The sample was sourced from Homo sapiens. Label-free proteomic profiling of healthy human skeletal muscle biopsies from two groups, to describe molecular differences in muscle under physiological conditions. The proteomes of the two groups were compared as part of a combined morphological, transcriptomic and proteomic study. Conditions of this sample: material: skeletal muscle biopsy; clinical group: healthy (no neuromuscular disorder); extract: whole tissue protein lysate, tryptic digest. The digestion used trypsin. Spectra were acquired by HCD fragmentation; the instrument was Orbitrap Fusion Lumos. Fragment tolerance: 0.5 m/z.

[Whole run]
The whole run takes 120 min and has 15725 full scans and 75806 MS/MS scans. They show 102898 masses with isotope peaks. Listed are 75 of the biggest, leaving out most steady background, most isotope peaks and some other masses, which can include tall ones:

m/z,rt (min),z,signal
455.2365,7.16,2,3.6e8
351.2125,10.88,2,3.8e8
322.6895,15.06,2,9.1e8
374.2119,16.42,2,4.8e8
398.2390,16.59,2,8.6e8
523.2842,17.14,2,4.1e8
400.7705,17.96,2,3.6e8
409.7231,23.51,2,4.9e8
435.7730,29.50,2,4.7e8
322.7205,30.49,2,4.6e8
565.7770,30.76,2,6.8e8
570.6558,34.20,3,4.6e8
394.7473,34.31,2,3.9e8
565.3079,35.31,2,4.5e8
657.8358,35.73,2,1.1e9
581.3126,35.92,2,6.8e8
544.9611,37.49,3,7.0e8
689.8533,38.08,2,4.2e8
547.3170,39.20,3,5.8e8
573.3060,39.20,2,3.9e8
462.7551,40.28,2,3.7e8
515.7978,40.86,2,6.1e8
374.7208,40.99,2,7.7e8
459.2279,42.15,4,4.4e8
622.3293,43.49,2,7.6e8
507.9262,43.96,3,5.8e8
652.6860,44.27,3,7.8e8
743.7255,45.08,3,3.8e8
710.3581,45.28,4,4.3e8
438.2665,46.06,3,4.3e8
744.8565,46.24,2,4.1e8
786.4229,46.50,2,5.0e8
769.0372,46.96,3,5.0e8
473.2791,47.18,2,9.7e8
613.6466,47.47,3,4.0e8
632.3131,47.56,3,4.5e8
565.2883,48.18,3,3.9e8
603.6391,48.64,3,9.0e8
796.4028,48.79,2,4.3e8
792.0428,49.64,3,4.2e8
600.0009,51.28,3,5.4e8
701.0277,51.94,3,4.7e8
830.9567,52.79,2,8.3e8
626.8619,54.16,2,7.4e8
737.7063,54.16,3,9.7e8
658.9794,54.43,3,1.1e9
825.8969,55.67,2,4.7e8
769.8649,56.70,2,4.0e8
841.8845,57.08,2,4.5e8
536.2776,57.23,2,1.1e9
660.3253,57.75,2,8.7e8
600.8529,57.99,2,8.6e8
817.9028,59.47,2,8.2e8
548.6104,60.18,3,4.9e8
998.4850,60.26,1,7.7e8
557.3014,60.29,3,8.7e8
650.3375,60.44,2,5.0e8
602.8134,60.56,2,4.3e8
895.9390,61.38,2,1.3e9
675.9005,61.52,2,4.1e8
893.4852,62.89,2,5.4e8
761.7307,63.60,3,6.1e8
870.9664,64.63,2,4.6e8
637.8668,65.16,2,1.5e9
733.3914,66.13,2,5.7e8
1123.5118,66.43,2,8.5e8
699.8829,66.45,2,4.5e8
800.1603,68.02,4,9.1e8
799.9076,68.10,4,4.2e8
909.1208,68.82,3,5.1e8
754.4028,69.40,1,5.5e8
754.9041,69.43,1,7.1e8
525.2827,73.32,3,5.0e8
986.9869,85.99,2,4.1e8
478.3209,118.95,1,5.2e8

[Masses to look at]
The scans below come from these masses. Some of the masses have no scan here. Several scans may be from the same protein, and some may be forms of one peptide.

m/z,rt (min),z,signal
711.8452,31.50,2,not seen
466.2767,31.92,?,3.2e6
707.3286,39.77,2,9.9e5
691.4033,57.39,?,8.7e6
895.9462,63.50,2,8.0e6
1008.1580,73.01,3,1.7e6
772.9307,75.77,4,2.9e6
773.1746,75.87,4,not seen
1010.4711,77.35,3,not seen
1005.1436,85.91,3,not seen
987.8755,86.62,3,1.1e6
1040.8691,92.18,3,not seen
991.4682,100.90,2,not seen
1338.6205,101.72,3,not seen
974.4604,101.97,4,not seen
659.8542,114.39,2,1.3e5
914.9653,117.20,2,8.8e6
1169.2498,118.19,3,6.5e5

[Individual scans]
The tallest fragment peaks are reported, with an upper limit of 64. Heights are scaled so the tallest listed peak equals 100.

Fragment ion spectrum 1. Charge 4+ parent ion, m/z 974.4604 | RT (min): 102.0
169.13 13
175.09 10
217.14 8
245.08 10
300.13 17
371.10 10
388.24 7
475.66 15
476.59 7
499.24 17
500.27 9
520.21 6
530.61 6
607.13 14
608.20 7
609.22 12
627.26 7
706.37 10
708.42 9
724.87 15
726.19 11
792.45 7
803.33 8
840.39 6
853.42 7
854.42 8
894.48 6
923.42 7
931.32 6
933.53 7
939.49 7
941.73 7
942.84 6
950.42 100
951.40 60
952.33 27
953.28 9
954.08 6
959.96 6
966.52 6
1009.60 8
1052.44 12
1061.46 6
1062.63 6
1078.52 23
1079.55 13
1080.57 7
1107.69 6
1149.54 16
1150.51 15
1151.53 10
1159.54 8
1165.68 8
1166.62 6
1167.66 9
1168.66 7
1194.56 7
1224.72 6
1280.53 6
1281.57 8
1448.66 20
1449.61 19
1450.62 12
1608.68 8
Ranked matches: {"DTC(+57.02)SYVNVEDVSGAISHLSLGEIPAMAQPFVSSEER": "99%"}
Source protein: a variant or close relative of Glycogenin-1 (GYG1, P46976)
Peaks accounted for:
175.09 → y(1)
520.21 → y(4)
607.13 → y(5)
706.37 → y(6)
853.42 → y(7)
950.42 → y(8)
475.66 → y(8)++
1078.52 → y(9)
1149.54 → y(10)
1280.53 → y(11)
1448.66 → y(13)
724.87 → y(13)++
627.26 → b(5)
726.19 → b(6)
840.39 → b(7)
939.49 → b(8)
1167.66 → b(22)++
1061.46 → y(9)-NH3
609.22 → b(5)-H2O
608.20 → y(5) isotope
951.40 → y(8) isotope
1079.55 → y(9) isotope
1150.51 → y(10) isotope
1449.61 → y(13) isotope

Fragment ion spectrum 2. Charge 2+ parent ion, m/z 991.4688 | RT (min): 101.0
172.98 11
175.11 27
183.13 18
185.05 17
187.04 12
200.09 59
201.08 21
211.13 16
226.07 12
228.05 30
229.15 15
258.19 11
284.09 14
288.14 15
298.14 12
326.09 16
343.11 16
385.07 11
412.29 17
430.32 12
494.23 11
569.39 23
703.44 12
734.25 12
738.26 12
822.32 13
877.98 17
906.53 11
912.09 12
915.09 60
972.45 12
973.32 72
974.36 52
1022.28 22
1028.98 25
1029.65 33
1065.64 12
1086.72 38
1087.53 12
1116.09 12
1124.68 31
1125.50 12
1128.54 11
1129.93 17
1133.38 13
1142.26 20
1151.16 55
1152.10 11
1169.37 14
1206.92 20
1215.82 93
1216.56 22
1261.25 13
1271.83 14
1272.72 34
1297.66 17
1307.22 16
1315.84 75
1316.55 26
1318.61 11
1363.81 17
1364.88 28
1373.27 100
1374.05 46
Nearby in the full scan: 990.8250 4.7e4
Ranked matches: no peptide assigned

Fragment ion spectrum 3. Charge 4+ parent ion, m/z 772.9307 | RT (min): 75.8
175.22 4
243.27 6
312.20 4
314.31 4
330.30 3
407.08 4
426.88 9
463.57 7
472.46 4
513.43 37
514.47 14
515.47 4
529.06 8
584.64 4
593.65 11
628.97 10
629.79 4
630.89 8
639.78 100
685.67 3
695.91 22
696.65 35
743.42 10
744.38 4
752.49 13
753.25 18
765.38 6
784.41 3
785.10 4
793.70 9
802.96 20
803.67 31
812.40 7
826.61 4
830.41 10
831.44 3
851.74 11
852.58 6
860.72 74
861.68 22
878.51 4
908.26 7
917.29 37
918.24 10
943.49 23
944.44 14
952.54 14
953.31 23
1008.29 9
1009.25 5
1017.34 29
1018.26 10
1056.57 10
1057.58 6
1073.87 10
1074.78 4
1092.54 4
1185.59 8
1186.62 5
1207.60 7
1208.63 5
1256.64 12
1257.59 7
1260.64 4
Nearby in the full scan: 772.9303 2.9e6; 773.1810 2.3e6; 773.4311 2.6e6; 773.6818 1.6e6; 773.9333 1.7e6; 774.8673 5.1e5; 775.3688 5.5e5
Ranked matches: {"KEGNASGVSLLEALDTILPPTRPTDKPLR": "99%"}
Source protein: Elongation factor 1-alpha 2 (EEF1A2, Q05639)
Peaks accounted for:
175.22 → y(1)
513.43 → y(4)
826.61 → y(7)
639.78 → y(11)++
695.91 → y(12)++
752.49 → y(13)++
802.96 → y(14)++
860.72 → y(15)++
917.29 → y(16)++
952.54 → y(17)++
1017.34 → y(18)++
1073.87 → y(19)++
743.42 → b(8)
830.41 → b(9)
943.49 → b(10)
1056.57 → b(11)
1185.59 → b(12)
593.65 → b(12)++
1256.64 → b(13)
628.97 → b(13)++
685.67 → b(14)++
793.70 → b(16)++
1260.64 → y(11)-NH3
851.74 → y(15)-H2O++
1008.29 → y(18)-H2O++
812.40 → b(9)-H2O
784.41 → b(16)-H2O++
514.47 → y(4) isotope
744.38 → b(8) isotope
831.44 → b(9) isotope
944.44 → b(10) isotope
1057.58 → b(11) isotope
1186.62 → b(12) isotope
1257.59 → b(13) isotope

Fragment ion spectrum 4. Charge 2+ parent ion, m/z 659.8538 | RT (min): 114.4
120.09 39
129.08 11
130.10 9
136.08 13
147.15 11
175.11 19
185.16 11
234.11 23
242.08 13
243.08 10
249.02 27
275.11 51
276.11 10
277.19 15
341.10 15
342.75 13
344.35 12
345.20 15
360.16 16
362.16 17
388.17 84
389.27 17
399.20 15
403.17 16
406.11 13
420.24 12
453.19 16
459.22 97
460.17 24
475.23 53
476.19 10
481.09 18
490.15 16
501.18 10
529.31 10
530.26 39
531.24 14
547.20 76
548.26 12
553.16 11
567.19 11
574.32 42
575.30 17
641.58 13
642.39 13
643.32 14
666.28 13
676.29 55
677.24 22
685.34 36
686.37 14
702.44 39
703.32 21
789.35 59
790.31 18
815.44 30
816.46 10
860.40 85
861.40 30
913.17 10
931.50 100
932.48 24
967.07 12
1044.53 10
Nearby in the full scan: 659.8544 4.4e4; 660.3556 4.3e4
Ranked matches: {"(+27.99)-VFLAALEGSLDR": "90%"}
Source protein: Tripartite motif-containing protein 72 (TRIM72, Q6ZMU5)
Peaks accounted for:
175.11 → y(1)
403.17 → y(3)
490.15 → y(4)
547.20 → y(5)
676.29 → y(6)
789.35 → y(7)
860.40 → y(8)
931.50 → y(9)
1044.53 → y(10)
275.11 → b(2)
388.17 → b(3)
459.22 → b(4)
530.26 → b(5)
643.32 → b(6)
360.16 → a(3)
120.09 → imm F
389.27 → b(3) isotope
460.17 → b(4) isotope
531.24 → b(5) isotope
548.26 → y(5) isotope
677.24 → y(6) isotope
790.31 → y(7) isotope
861.40 → y(8) isotope
932.48 → y(9) isotope

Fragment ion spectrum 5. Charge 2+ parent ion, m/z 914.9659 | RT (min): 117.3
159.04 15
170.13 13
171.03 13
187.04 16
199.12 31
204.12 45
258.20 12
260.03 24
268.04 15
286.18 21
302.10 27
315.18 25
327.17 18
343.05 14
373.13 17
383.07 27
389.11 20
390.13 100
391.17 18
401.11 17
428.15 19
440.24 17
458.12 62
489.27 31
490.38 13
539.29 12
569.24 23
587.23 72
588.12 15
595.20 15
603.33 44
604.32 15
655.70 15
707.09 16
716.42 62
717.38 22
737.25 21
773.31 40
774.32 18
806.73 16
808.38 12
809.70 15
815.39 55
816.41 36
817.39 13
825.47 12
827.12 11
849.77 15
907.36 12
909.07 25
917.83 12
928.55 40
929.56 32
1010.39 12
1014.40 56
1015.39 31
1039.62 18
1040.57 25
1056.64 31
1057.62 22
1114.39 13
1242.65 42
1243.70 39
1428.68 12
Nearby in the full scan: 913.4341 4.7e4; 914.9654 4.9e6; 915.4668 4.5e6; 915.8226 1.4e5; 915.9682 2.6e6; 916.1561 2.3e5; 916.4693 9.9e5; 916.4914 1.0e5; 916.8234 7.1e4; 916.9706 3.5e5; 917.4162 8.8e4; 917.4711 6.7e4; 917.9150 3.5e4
Ranked matches: {"(+42.01)-GQGDESERIVINVGGTR": "70%", "(+42.01)-GQGDESREIVINVGGTR": "15%"}
Source protein: Voltage-gated potassium channel KCNC1 (KCNC1, P48547), if the peptide is right
Fragments explained for the first candidate:
390.13 → y(4)
489.27 → y(5)
603.33 → y(6)
716.42 → y(7)
815.39 → y(8)
928.55 → y(9)
773.31 → y(14)++
1014.40 → b(9)
258.20 → y(2)-H2O
315.18 → y(3)-H2O
373.13 → y(4)-NH3
268.04 → b(3)-NH3
383.07 → b(4)-NH3
391.17 → y(4) isotope
490.38 → y(5) isotope
604.32 → y(6) isotope
717.38 → y(7) isotope
816.41 → y(8) isotope
1015.39 → b(9) isotope

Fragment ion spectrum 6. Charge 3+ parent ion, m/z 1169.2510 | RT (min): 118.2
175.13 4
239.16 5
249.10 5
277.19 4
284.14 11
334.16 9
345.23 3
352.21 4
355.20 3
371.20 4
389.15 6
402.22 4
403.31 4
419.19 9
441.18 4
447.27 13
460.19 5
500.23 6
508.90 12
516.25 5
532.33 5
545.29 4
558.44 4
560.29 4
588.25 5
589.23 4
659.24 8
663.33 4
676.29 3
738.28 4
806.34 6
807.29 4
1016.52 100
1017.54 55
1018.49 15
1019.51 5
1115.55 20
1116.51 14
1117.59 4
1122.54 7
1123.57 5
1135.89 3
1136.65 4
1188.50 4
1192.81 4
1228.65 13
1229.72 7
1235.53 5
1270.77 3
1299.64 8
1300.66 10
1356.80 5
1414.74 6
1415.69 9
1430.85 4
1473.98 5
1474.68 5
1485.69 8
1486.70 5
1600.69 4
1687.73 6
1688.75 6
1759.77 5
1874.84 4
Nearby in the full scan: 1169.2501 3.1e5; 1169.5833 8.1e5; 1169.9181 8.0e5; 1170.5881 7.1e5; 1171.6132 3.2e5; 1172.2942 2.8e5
Ranked matches: {"IGLYLSFGDGVLSFYDASDADALVPLFAFHER": "99%"}
Source protein: Tripartite motif-containing protein 72 (TRIM72, Q6ZMU5)
Peaks accounted for:
175.13 → y(1)
441.18 → y(3)
588.25 → y(4)
659.24 → y(5)
806.34 → y(6)
460.19 → y(7)++
1016.52 → y(8)
508.90 → y(8)++
1115.55 → y(9)
558.44 → y(9)++
1228.65 → y(10)
1299.64 → y(11)
1414.74 → y(12)
1485.69 → y(13)
1600.69 → y(14)
1192.81 → y(21)++
1270.77 → y(23)++
1356.80 → y(25)++
284.14 → b(3)
447.27 → b(4)
560.29 → b(5)
1122.54 → b(11)
1235.53 → b(12)
419.19 → a(4)
532.33 → a(5)
1415.69 → b(27)-H2O++ or b(27)-NH3++
807.29 → y(6) isotope
1017.54 → y(8) isotope
1116.51 → y(9) isotope
1123.57 → b(11) isotope
1229.72 → y(10) isotope
1486.70 → y(13) isotope

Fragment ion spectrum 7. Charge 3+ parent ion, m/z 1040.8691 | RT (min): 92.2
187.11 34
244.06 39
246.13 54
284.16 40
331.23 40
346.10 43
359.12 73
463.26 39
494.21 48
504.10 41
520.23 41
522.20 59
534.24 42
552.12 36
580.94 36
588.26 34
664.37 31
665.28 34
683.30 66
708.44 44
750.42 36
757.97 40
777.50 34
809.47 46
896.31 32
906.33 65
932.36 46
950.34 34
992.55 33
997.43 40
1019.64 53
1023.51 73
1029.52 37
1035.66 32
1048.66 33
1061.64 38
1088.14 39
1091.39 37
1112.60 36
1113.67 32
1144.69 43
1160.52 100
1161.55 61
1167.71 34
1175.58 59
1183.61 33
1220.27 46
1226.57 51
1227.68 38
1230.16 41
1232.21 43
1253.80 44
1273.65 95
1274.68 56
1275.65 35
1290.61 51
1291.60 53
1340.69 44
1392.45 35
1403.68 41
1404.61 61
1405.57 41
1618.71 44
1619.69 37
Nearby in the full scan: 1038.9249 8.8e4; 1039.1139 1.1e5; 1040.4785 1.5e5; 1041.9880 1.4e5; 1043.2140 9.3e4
Ranked matches: {"KVLETVFDEVIMVDVLDSGDSAHLTLM(+15.99)K": "90%"}
Source protein: Glycogenin-1 (GYG1, P46976)
Peaks accounted for:
1175.58 → y(11)
1290.61 → y(12)
1403.68 → y(13)
809.47 → y(15)++
1226.57 → y(22)++
932.36 → b(8)
1160.52 → b(10)
580.94 → b(10)++
1273.65 → b(11)
1404.61 → b(12)
1618.71 → b(14)
1161.55 → b(10) isotope
1274.68 → b(11) isotope
1405.57 → b(12) isotope
1619.69 → b(14) isotope

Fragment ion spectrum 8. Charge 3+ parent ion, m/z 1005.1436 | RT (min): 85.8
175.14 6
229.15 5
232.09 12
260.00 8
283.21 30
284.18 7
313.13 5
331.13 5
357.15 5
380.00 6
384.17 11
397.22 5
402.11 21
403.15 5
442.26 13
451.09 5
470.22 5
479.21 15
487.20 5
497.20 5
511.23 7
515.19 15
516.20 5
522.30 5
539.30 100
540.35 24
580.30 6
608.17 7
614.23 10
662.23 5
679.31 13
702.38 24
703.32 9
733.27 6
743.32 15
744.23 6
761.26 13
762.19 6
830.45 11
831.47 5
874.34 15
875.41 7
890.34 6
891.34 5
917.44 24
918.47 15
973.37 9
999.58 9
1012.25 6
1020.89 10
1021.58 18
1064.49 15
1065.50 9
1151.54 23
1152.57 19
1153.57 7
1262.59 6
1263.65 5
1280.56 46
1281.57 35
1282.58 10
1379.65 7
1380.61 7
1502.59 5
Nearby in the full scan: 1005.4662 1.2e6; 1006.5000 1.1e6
Ranked matches: {"SGDAAIVEMVPGKPMC(+47.98)VESFSQYPPLGR": "75%"}
Source protein: Elongation factor 1-alpha 2 (EEF1A2, Q05639), if the peptide is right
Peaks accounted for:
175.14 → y(1)
232.09 → y(2)
442.26 → y(4)
539.30 → y(5)
702.38 → y(6)
830.45 → y(7)
917.44 → y(8)
1064.49 → y(9)
1151.54 → y(10)
1280.56 → y(11)
1379.65 → y(12)
1020.89 → y(18)++
260.00 → b(3)
331.13 → b(4)
402.11 → b(5)
515.19 → b(6)
614.23 → b(7)
743.32 → b(8)
874.34 → b(9)
973.37 → b(10)
522.30 → y(5)-NH3
1262.59 → y(11)-H2O
313.13 → b(4)-H2O
384.17 → b(5)-H2O
497.20 → b(6)-H2O
403.15 → b(5) isotope
516.20 → b(6) isotope
540.35 → y(5) isotope
703.32 → y(6) isotope
744.23 → b(8) isotope
875.41 → b(9) isotope
918.47 → y(8) isotope
1065.50 → y(9) isotope
1152.57 → y(10) isotope
1281.57 → y(11) isotope

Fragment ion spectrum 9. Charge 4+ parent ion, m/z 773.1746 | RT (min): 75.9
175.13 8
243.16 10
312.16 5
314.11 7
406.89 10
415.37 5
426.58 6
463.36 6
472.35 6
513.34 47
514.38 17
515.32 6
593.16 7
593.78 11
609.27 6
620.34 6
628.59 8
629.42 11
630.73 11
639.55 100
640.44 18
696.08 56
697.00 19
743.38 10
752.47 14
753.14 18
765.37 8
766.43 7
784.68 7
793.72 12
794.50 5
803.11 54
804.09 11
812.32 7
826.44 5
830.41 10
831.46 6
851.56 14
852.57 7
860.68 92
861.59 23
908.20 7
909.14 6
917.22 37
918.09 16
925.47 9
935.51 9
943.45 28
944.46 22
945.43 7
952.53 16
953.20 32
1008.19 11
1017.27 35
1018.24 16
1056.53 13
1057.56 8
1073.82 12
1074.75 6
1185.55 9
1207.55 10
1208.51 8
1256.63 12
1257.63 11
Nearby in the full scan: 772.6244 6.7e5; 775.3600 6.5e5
Ranked matches: {"KEGNASGVSLLEALDTILPPTRPTDKPLR picked at isotope +1": "75%"}
Source protein: Elongation factor 1-alpha 2 (EEF1A2, Q05639), if the peptide is right
Peaks accounted for:
175.13 → y(1)
513.34 → y(4)
826.44 → y(7)
639.55 → y(11)++
696.08 → y(12)++
752.47 → y(13)++
803.11 → y(14)++
860.68 → y(15)++
917.22 → y(16)++
952.53 → y(17)++
1017.27 → y(18)++
1073.82 → y(19)++
743.38 → b(8)
830.41 → b(9)
943.45 → b(10)
1056.53 → b(11)
1185.55 → b(12)
593.78 → b(12)++
1256.63 → b(13)
793.72 → b(16)++
851.56 → y(15)-H2O++
908.20 → y(16)-H2O++
1008.19 → y(18)-H2O++
812.32 → b(9)-H2O
628.59 → y(5) or b(13)++
925.47 → b(10)-H2O or y(26)+++
514.38 → y(4) isotope
831.46 → b(9) isotope
1057.56 → b(11) isotope
1257.63 → b(13) isotope

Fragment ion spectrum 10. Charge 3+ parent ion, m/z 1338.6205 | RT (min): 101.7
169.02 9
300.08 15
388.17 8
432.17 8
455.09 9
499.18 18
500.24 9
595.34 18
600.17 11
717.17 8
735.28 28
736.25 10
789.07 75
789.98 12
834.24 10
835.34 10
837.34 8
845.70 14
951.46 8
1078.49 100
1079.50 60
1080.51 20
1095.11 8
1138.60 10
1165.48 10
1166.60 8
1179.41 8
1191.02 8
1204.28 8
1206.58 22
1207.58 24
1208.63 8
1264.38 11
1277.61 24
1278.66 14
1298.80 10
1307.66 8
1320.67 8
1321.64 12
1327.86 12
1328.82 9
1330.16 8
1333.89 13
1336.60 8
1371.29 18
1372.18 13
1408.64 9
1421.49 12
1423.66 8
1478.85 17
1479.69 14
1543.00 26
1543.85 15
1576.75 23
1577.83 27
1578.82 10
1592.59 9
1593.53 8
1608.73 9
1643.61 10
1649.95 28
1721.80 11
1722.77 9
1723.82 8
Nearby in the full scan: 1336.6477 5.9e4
Ranked matches: {"DTC(+47.98)SYVNVEDVSGAISHLSLGEIPAMAQPFVSSEERK": "85%"}
Source protein: a variant or close relative of Glycogenin-1 (GYG1, P46976)
Peaks accounted for:
432.17 → y(3)
735.28 → y(6)
1078.49 → y(9)
1206.58 → y(10)
1277.61 → y(11)
1408.64 → y(12)
1479.69 → y(13)
1576.75 → y(14)
789.07 → y(14)++
1095.11 → y(20)++
1207.58 → y(22)++
1327.86 → y(25)++
1371.29 → y(26)++
1543.00 → y(29)++
1592.59 → y(30)++
455.09 → b(4)
717.17 → b(6)
600.17 → b(5)-H2O
736.25 → y(6) isotope
1079.50 → y(9) isotope
1278.66 → y(11) isotope
1577.83 → y(14) isotope

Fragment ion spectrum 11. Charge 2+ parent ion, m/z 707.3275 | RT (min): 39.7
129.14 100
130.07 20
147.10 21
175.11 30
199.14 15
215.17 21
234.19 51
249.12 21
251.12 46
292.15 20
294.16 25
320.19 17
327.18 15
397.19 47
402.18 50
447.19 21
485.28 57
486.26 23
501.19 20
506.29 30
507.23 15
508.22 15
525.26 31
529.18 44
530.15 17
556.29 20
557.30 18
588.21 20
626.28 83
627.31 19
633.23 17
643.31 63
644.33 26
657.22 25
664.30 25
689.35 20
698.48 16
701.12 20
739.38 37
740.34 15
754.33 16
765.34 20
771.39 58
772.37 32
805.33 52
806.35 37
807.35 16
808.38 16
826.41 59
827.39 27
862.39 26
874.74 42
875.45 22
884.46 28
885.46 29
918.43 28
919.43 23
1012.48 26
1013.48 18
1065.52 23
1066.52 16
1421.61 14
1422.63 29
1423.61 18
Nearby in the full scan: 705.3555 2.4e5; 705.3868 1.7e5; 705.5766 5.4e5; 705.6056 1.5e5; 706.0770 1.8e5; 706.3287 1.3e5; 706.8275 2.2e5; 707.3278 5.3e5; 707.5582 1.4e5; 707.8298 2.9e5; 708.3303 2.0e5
Ranked matches: {"LHC(+47.98)WSLTQYSK": "90%"}
Source protein: Glycogenin-1 (GYG1, P46976)
Peaks accounted for:
147.10 → y(1)
234.19 → y(2)
397.19 → y(3)
525.26 → y(4)
626.28 → y(5)
739.38 → y(6)
826.41 → y(7)
1012.48 → y(8)
251.12 → b(2)
402.18 → b(3)
588.21 → b(4)
129.14 → y(1)-H2O
808.38 → y(7)-H2O
657.22 → b(5)-H2O
698.48 → prec-H2O++
627.31 → y(5) isotope
740.34 → y(6) isotope
827.39 → y(7) isotope
1013.48 → y(8) isotope

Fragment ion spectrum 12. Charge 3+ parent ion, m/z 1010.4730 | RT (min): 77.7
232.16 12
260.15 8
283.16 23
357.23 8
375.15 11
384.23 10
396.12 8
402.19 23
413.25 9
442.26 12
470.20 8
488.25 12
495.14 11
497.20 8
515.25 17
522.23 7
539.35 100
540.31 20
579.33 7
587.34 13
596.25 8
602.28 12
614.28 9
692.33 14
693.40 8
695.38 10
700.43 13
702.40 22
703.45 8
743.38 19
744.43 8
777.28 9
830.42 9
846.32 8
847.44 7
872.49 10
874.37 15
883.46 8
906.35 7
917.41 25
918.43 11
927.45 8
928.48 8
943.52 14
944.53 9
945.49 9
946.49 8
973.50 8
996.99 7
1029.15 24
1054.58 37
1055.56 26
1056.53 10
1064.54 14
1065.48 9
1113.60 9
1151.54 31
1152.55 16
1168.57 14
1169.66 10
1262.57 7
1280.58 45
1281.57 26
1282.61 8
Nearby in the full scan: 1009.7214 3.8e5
Ranked matches: not identified

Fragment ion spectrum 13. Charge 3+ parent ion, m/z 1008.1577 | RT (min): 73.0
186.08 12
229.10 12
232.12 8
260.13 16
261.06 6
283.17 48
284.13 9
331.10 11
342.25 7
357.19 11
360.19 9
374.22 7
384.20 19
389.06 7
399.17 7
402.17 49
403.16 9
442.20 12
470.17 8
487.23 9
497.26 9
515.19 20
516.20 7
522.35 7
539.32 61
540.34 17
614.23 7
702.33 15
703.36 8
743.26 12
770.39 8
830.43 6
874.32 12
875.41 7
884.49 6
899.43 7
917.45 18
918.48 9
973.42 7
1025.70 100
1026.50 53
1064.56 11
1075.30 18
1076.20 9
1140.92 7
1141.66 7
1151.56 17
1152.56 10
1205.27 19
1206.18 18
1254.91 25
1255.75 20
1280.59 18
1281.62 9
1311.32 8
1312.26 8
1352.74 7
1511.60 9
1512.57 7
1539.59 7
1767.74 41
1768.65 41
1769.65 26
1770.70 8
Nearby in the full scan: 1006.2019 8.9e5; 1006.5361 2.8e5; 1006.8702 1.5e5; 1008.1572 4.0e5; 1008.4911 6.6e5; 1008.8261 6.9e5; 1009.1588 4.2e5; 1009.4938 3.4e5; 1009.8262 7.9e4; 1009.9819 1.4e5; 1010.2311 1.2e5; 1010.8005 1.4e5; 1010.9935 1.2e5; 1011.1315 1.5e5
Ranked matches: {"SGDAAIVEMVPGKPMC(+57.02)VESFSQYPPLGR": "99%"}
Source protein: Elongation factor 1-alpha 2 (EEF1A2, Q05639)
Peaks accounted for:
232.12 → y(2)
442.20 → y(4)
539.32 → y(5)
702.33 → y(6)
830.43 → y(7)
917.45 → y(8)
1064.56 → y(9)
1151.56 → y(10)
1280.59 → y(11)
1539.59 → y(13)
770.39 → y(13)++
1767.74 → y(15)
884.49 → y(15)++
1025.70 → y(18)++
1075.30 → y(19)++
1140.92 → y(20)++
1205.27 → y(21)++
1254.91 → y(22)++
1311.32 → y(23)++
260.13 → b(3)
331.10 → b(4)
402.17 → b(5)
515.19 → b(6)
614.23 → b(7)
743.26 → b(8)
874.32 → b(9)
973.42 → b(10)
1352.74 → b(14)
522.35 → y(5)-NH3
899.43 → y(8)-H2O
384.20 → b(5)-H2O
497.26 → b(6)-H2O
374.22 → a(5)
487.23 → a(6) or b(10)++
403.16 → b(5) isotope
516.20 → b(6) isotope
540.34 → y(5) isotope
703.36 → y(6) isotope
918.48 → y(8) isotope
1152.56 → y(10) isotope
1281.62 → y(11) isotope
1768.65 → y(15) isotope

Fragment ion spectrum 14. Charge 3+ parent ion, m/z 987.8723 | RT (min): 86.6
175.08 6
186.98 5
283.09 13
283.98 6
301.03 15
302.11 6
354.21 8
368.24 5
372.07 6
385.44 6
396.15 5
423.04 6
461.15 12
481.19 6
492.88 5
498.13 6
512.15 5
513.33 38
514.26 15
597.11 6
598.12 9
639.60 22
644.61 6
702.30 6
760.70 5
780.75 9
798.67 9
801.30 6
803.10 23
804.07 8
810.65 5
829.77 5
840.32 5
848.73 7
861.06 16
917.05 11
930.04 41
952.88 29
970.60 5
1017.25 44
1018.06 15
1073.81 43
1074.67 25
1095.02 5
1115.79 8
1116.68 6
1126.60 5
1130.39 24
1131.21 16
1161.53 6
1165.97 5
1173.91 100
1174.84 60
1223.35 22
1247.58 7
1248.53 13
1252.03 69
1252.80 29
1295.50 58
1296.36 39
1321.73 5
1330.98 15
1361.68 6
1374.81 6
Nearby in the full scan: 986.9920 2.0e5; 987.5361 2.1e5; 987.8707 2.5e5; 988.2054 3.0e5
Ranked matches: {"EGNASGVSLLEALDTILPPTRPTDKPLR picked at isotope +1": "90%"}
Source protein: Elongation factor 1-alpha 2 (EEF1A2, Q05639)
Peaks accounted for:
175.08 → y(1)
385.44 → y(3)
513.33 → y(4)
639.60 → y(11)++
803.10 → y(14)++
917.05 → y(16)++
952.88 → y(17)++
1017.25 → y(18)++
1073.81 → y(19)++
1130.39 → y(20)++
1173.91 → y(21)++
1223.35 → y(22)++
1252.03 → y(23)++
1295.50 → y(24)++
1330.98 → y(25)++
186.98 → b(2)
301.03 → b(3)
372.07 → b(4)
702.30 → b(8)
368.24 → y(3)-NH3
1321.73 → y(25)-H2O++
283.09 → b(3)-H2O
354.21 → b(4)-H2O
498.13 → b(6)-H2O
598.12 → b(7)-NH3
514.26 → y(4) isotope

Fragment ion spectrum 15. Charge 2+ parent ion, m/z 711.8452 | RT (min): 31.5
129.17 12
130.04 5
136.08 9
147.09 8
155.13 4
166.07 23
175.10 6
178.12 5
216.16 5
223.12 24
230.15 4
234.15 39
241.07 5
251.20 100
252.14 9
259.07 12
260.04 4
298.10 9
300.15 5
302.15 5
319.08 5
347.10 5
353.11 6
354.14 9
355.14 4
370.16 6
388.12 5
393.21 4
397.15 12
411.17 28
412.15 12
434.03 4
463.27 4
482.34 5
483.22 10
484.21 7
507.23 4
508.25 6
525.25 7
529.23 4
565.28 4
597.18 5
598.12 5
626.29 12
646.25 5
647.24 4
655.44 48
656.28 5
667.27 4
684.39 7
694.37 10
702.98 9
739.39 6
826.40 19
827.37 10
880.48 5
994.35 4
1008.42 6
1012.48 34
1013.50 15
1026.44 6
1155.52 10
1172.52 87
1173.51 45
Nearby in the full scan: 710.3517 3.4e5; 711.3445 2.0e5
Relative to scan 11, this peptide measures about 9.04 Da heavier. Recurring here: scan 11's y(1), y(2), y(3), y(4), y(5), y(6), y(7) and y(8). Moved by the same mass: scan 11's b(3) to 411.17, b(4) to 597.18.
Ranked matches: {"LHC(+57.02)WSLTQYSK": "99%"}
Source protein: Glycogenin-1 (GYG1, P46976)
Peaks accounted for:
147.09 → y(1)
234.15 → y(2)
397.15 → y(3)
525.25 → y(4)
626.29 → y(5)
739.39 → y(6)
370.16 → y(6)++
826.40 → y(7)
1012.48 → y(8)
1172.52 → y(9)
655.44 → y(10)++
251.20 → b(2)
411.17 → b(3)
597.18 → b(4)
684.39 → b(5)
1026.44 → b(8)
129.17 → y(1)-H2O
216.16 → y(2)-H2O
507.23 → y(4)-H2O
508.25 → y(4)-NH3
1155.52 → y(9)-NH3
393.21 → b(3)-H2O
880.48 → b(7)-H2O
1008.42 → b(8)-H2O
223.12 → a(2)
702.98 → prec-H2O++
136.08 → imm Y
827.37 → y(7) isotope
1013.50 → y(8) isotope
1173.51 → y(9) isotope

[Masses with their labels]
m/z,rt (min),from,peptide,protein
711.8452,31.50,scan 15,LHC(+57.02)WSLTQYSK,GYG1
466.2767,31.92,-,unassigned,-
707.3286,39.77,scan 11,LHC(+47.98)WSLTQYSK,GYG1
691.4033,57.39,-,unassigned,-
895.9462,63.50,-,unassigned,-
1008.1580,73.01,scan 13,SGDAAIVEMVPGKPMC(+57.02)VESFSQYPPLGR,EEF1A2
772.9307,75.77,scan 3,KEGNASGVSLLEALDTILPPTRPTDKPLR,EEF1A2
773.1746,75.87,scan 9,KEGNASGVSLLEALDTILPPTRPTDKPLR picked at isotope +1 (uncertain),"EEF1A2, if the peptide is right"
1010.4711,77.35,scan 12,unassigned,-
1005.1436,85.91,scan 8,SGDAAIVEMVPGKPMC(+47.98)VESFSQYPPLGR (uncertain),"EEF1A2, if the peptide is right"
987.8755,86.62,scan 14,EGNASGVSLLEALDTILPPTRPTDKPLR picked at isotope +1,EEF1A2
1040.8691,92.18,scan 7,KVLETVFDEVIMVDVLDSGDSAHLTLM(+15.99)K,GYG1
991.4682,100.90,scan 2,unassigned,-
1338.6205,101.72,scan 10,DTC(+47.98)SYVNVEDVSGAISHLSLGEIPAMAQPFVSSEERK,a variant or close relative of GYG1
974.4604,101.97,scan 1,DTC(+57.02)SYVNVEDVSGAISHLSLGEIPAMAQPFVSSEER,a variant or close relative of GYG1
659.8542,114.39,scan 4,(+27.99)-VFLAALEGSLDR,TRIM72
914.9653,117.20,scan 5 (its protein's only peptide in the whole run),(+42.01)-GQGDESERIVINVGGTR (uncertain),"KCNC1, if the peptide is right (rests on one peptide)"
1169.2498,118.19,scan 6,IGLYLSFGDGVLSFYDASDADALVPLFAFHER,TRIM72

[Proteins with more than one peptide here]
- Scans 1, 7, 10, 11 and 15: 4 peptides of Glycogenin-1 (GYG1, P46976) or of its close relatives.
- Scans 3, 13 and 14: 3 peptides of Elongation factor 1-alpha 2 (EEF1A2, Q05639). These scans cover residues 219-247 and 396-423 of its 463 residues. Scans 8 and 9 may belong here too.
- Scans 4 and 6: 2 peptides of Tripartite motif-containing protein 72 (TRIM72, Q6ZMU5). These scans cover residues 181-192 and 413-444 of its 477 residues.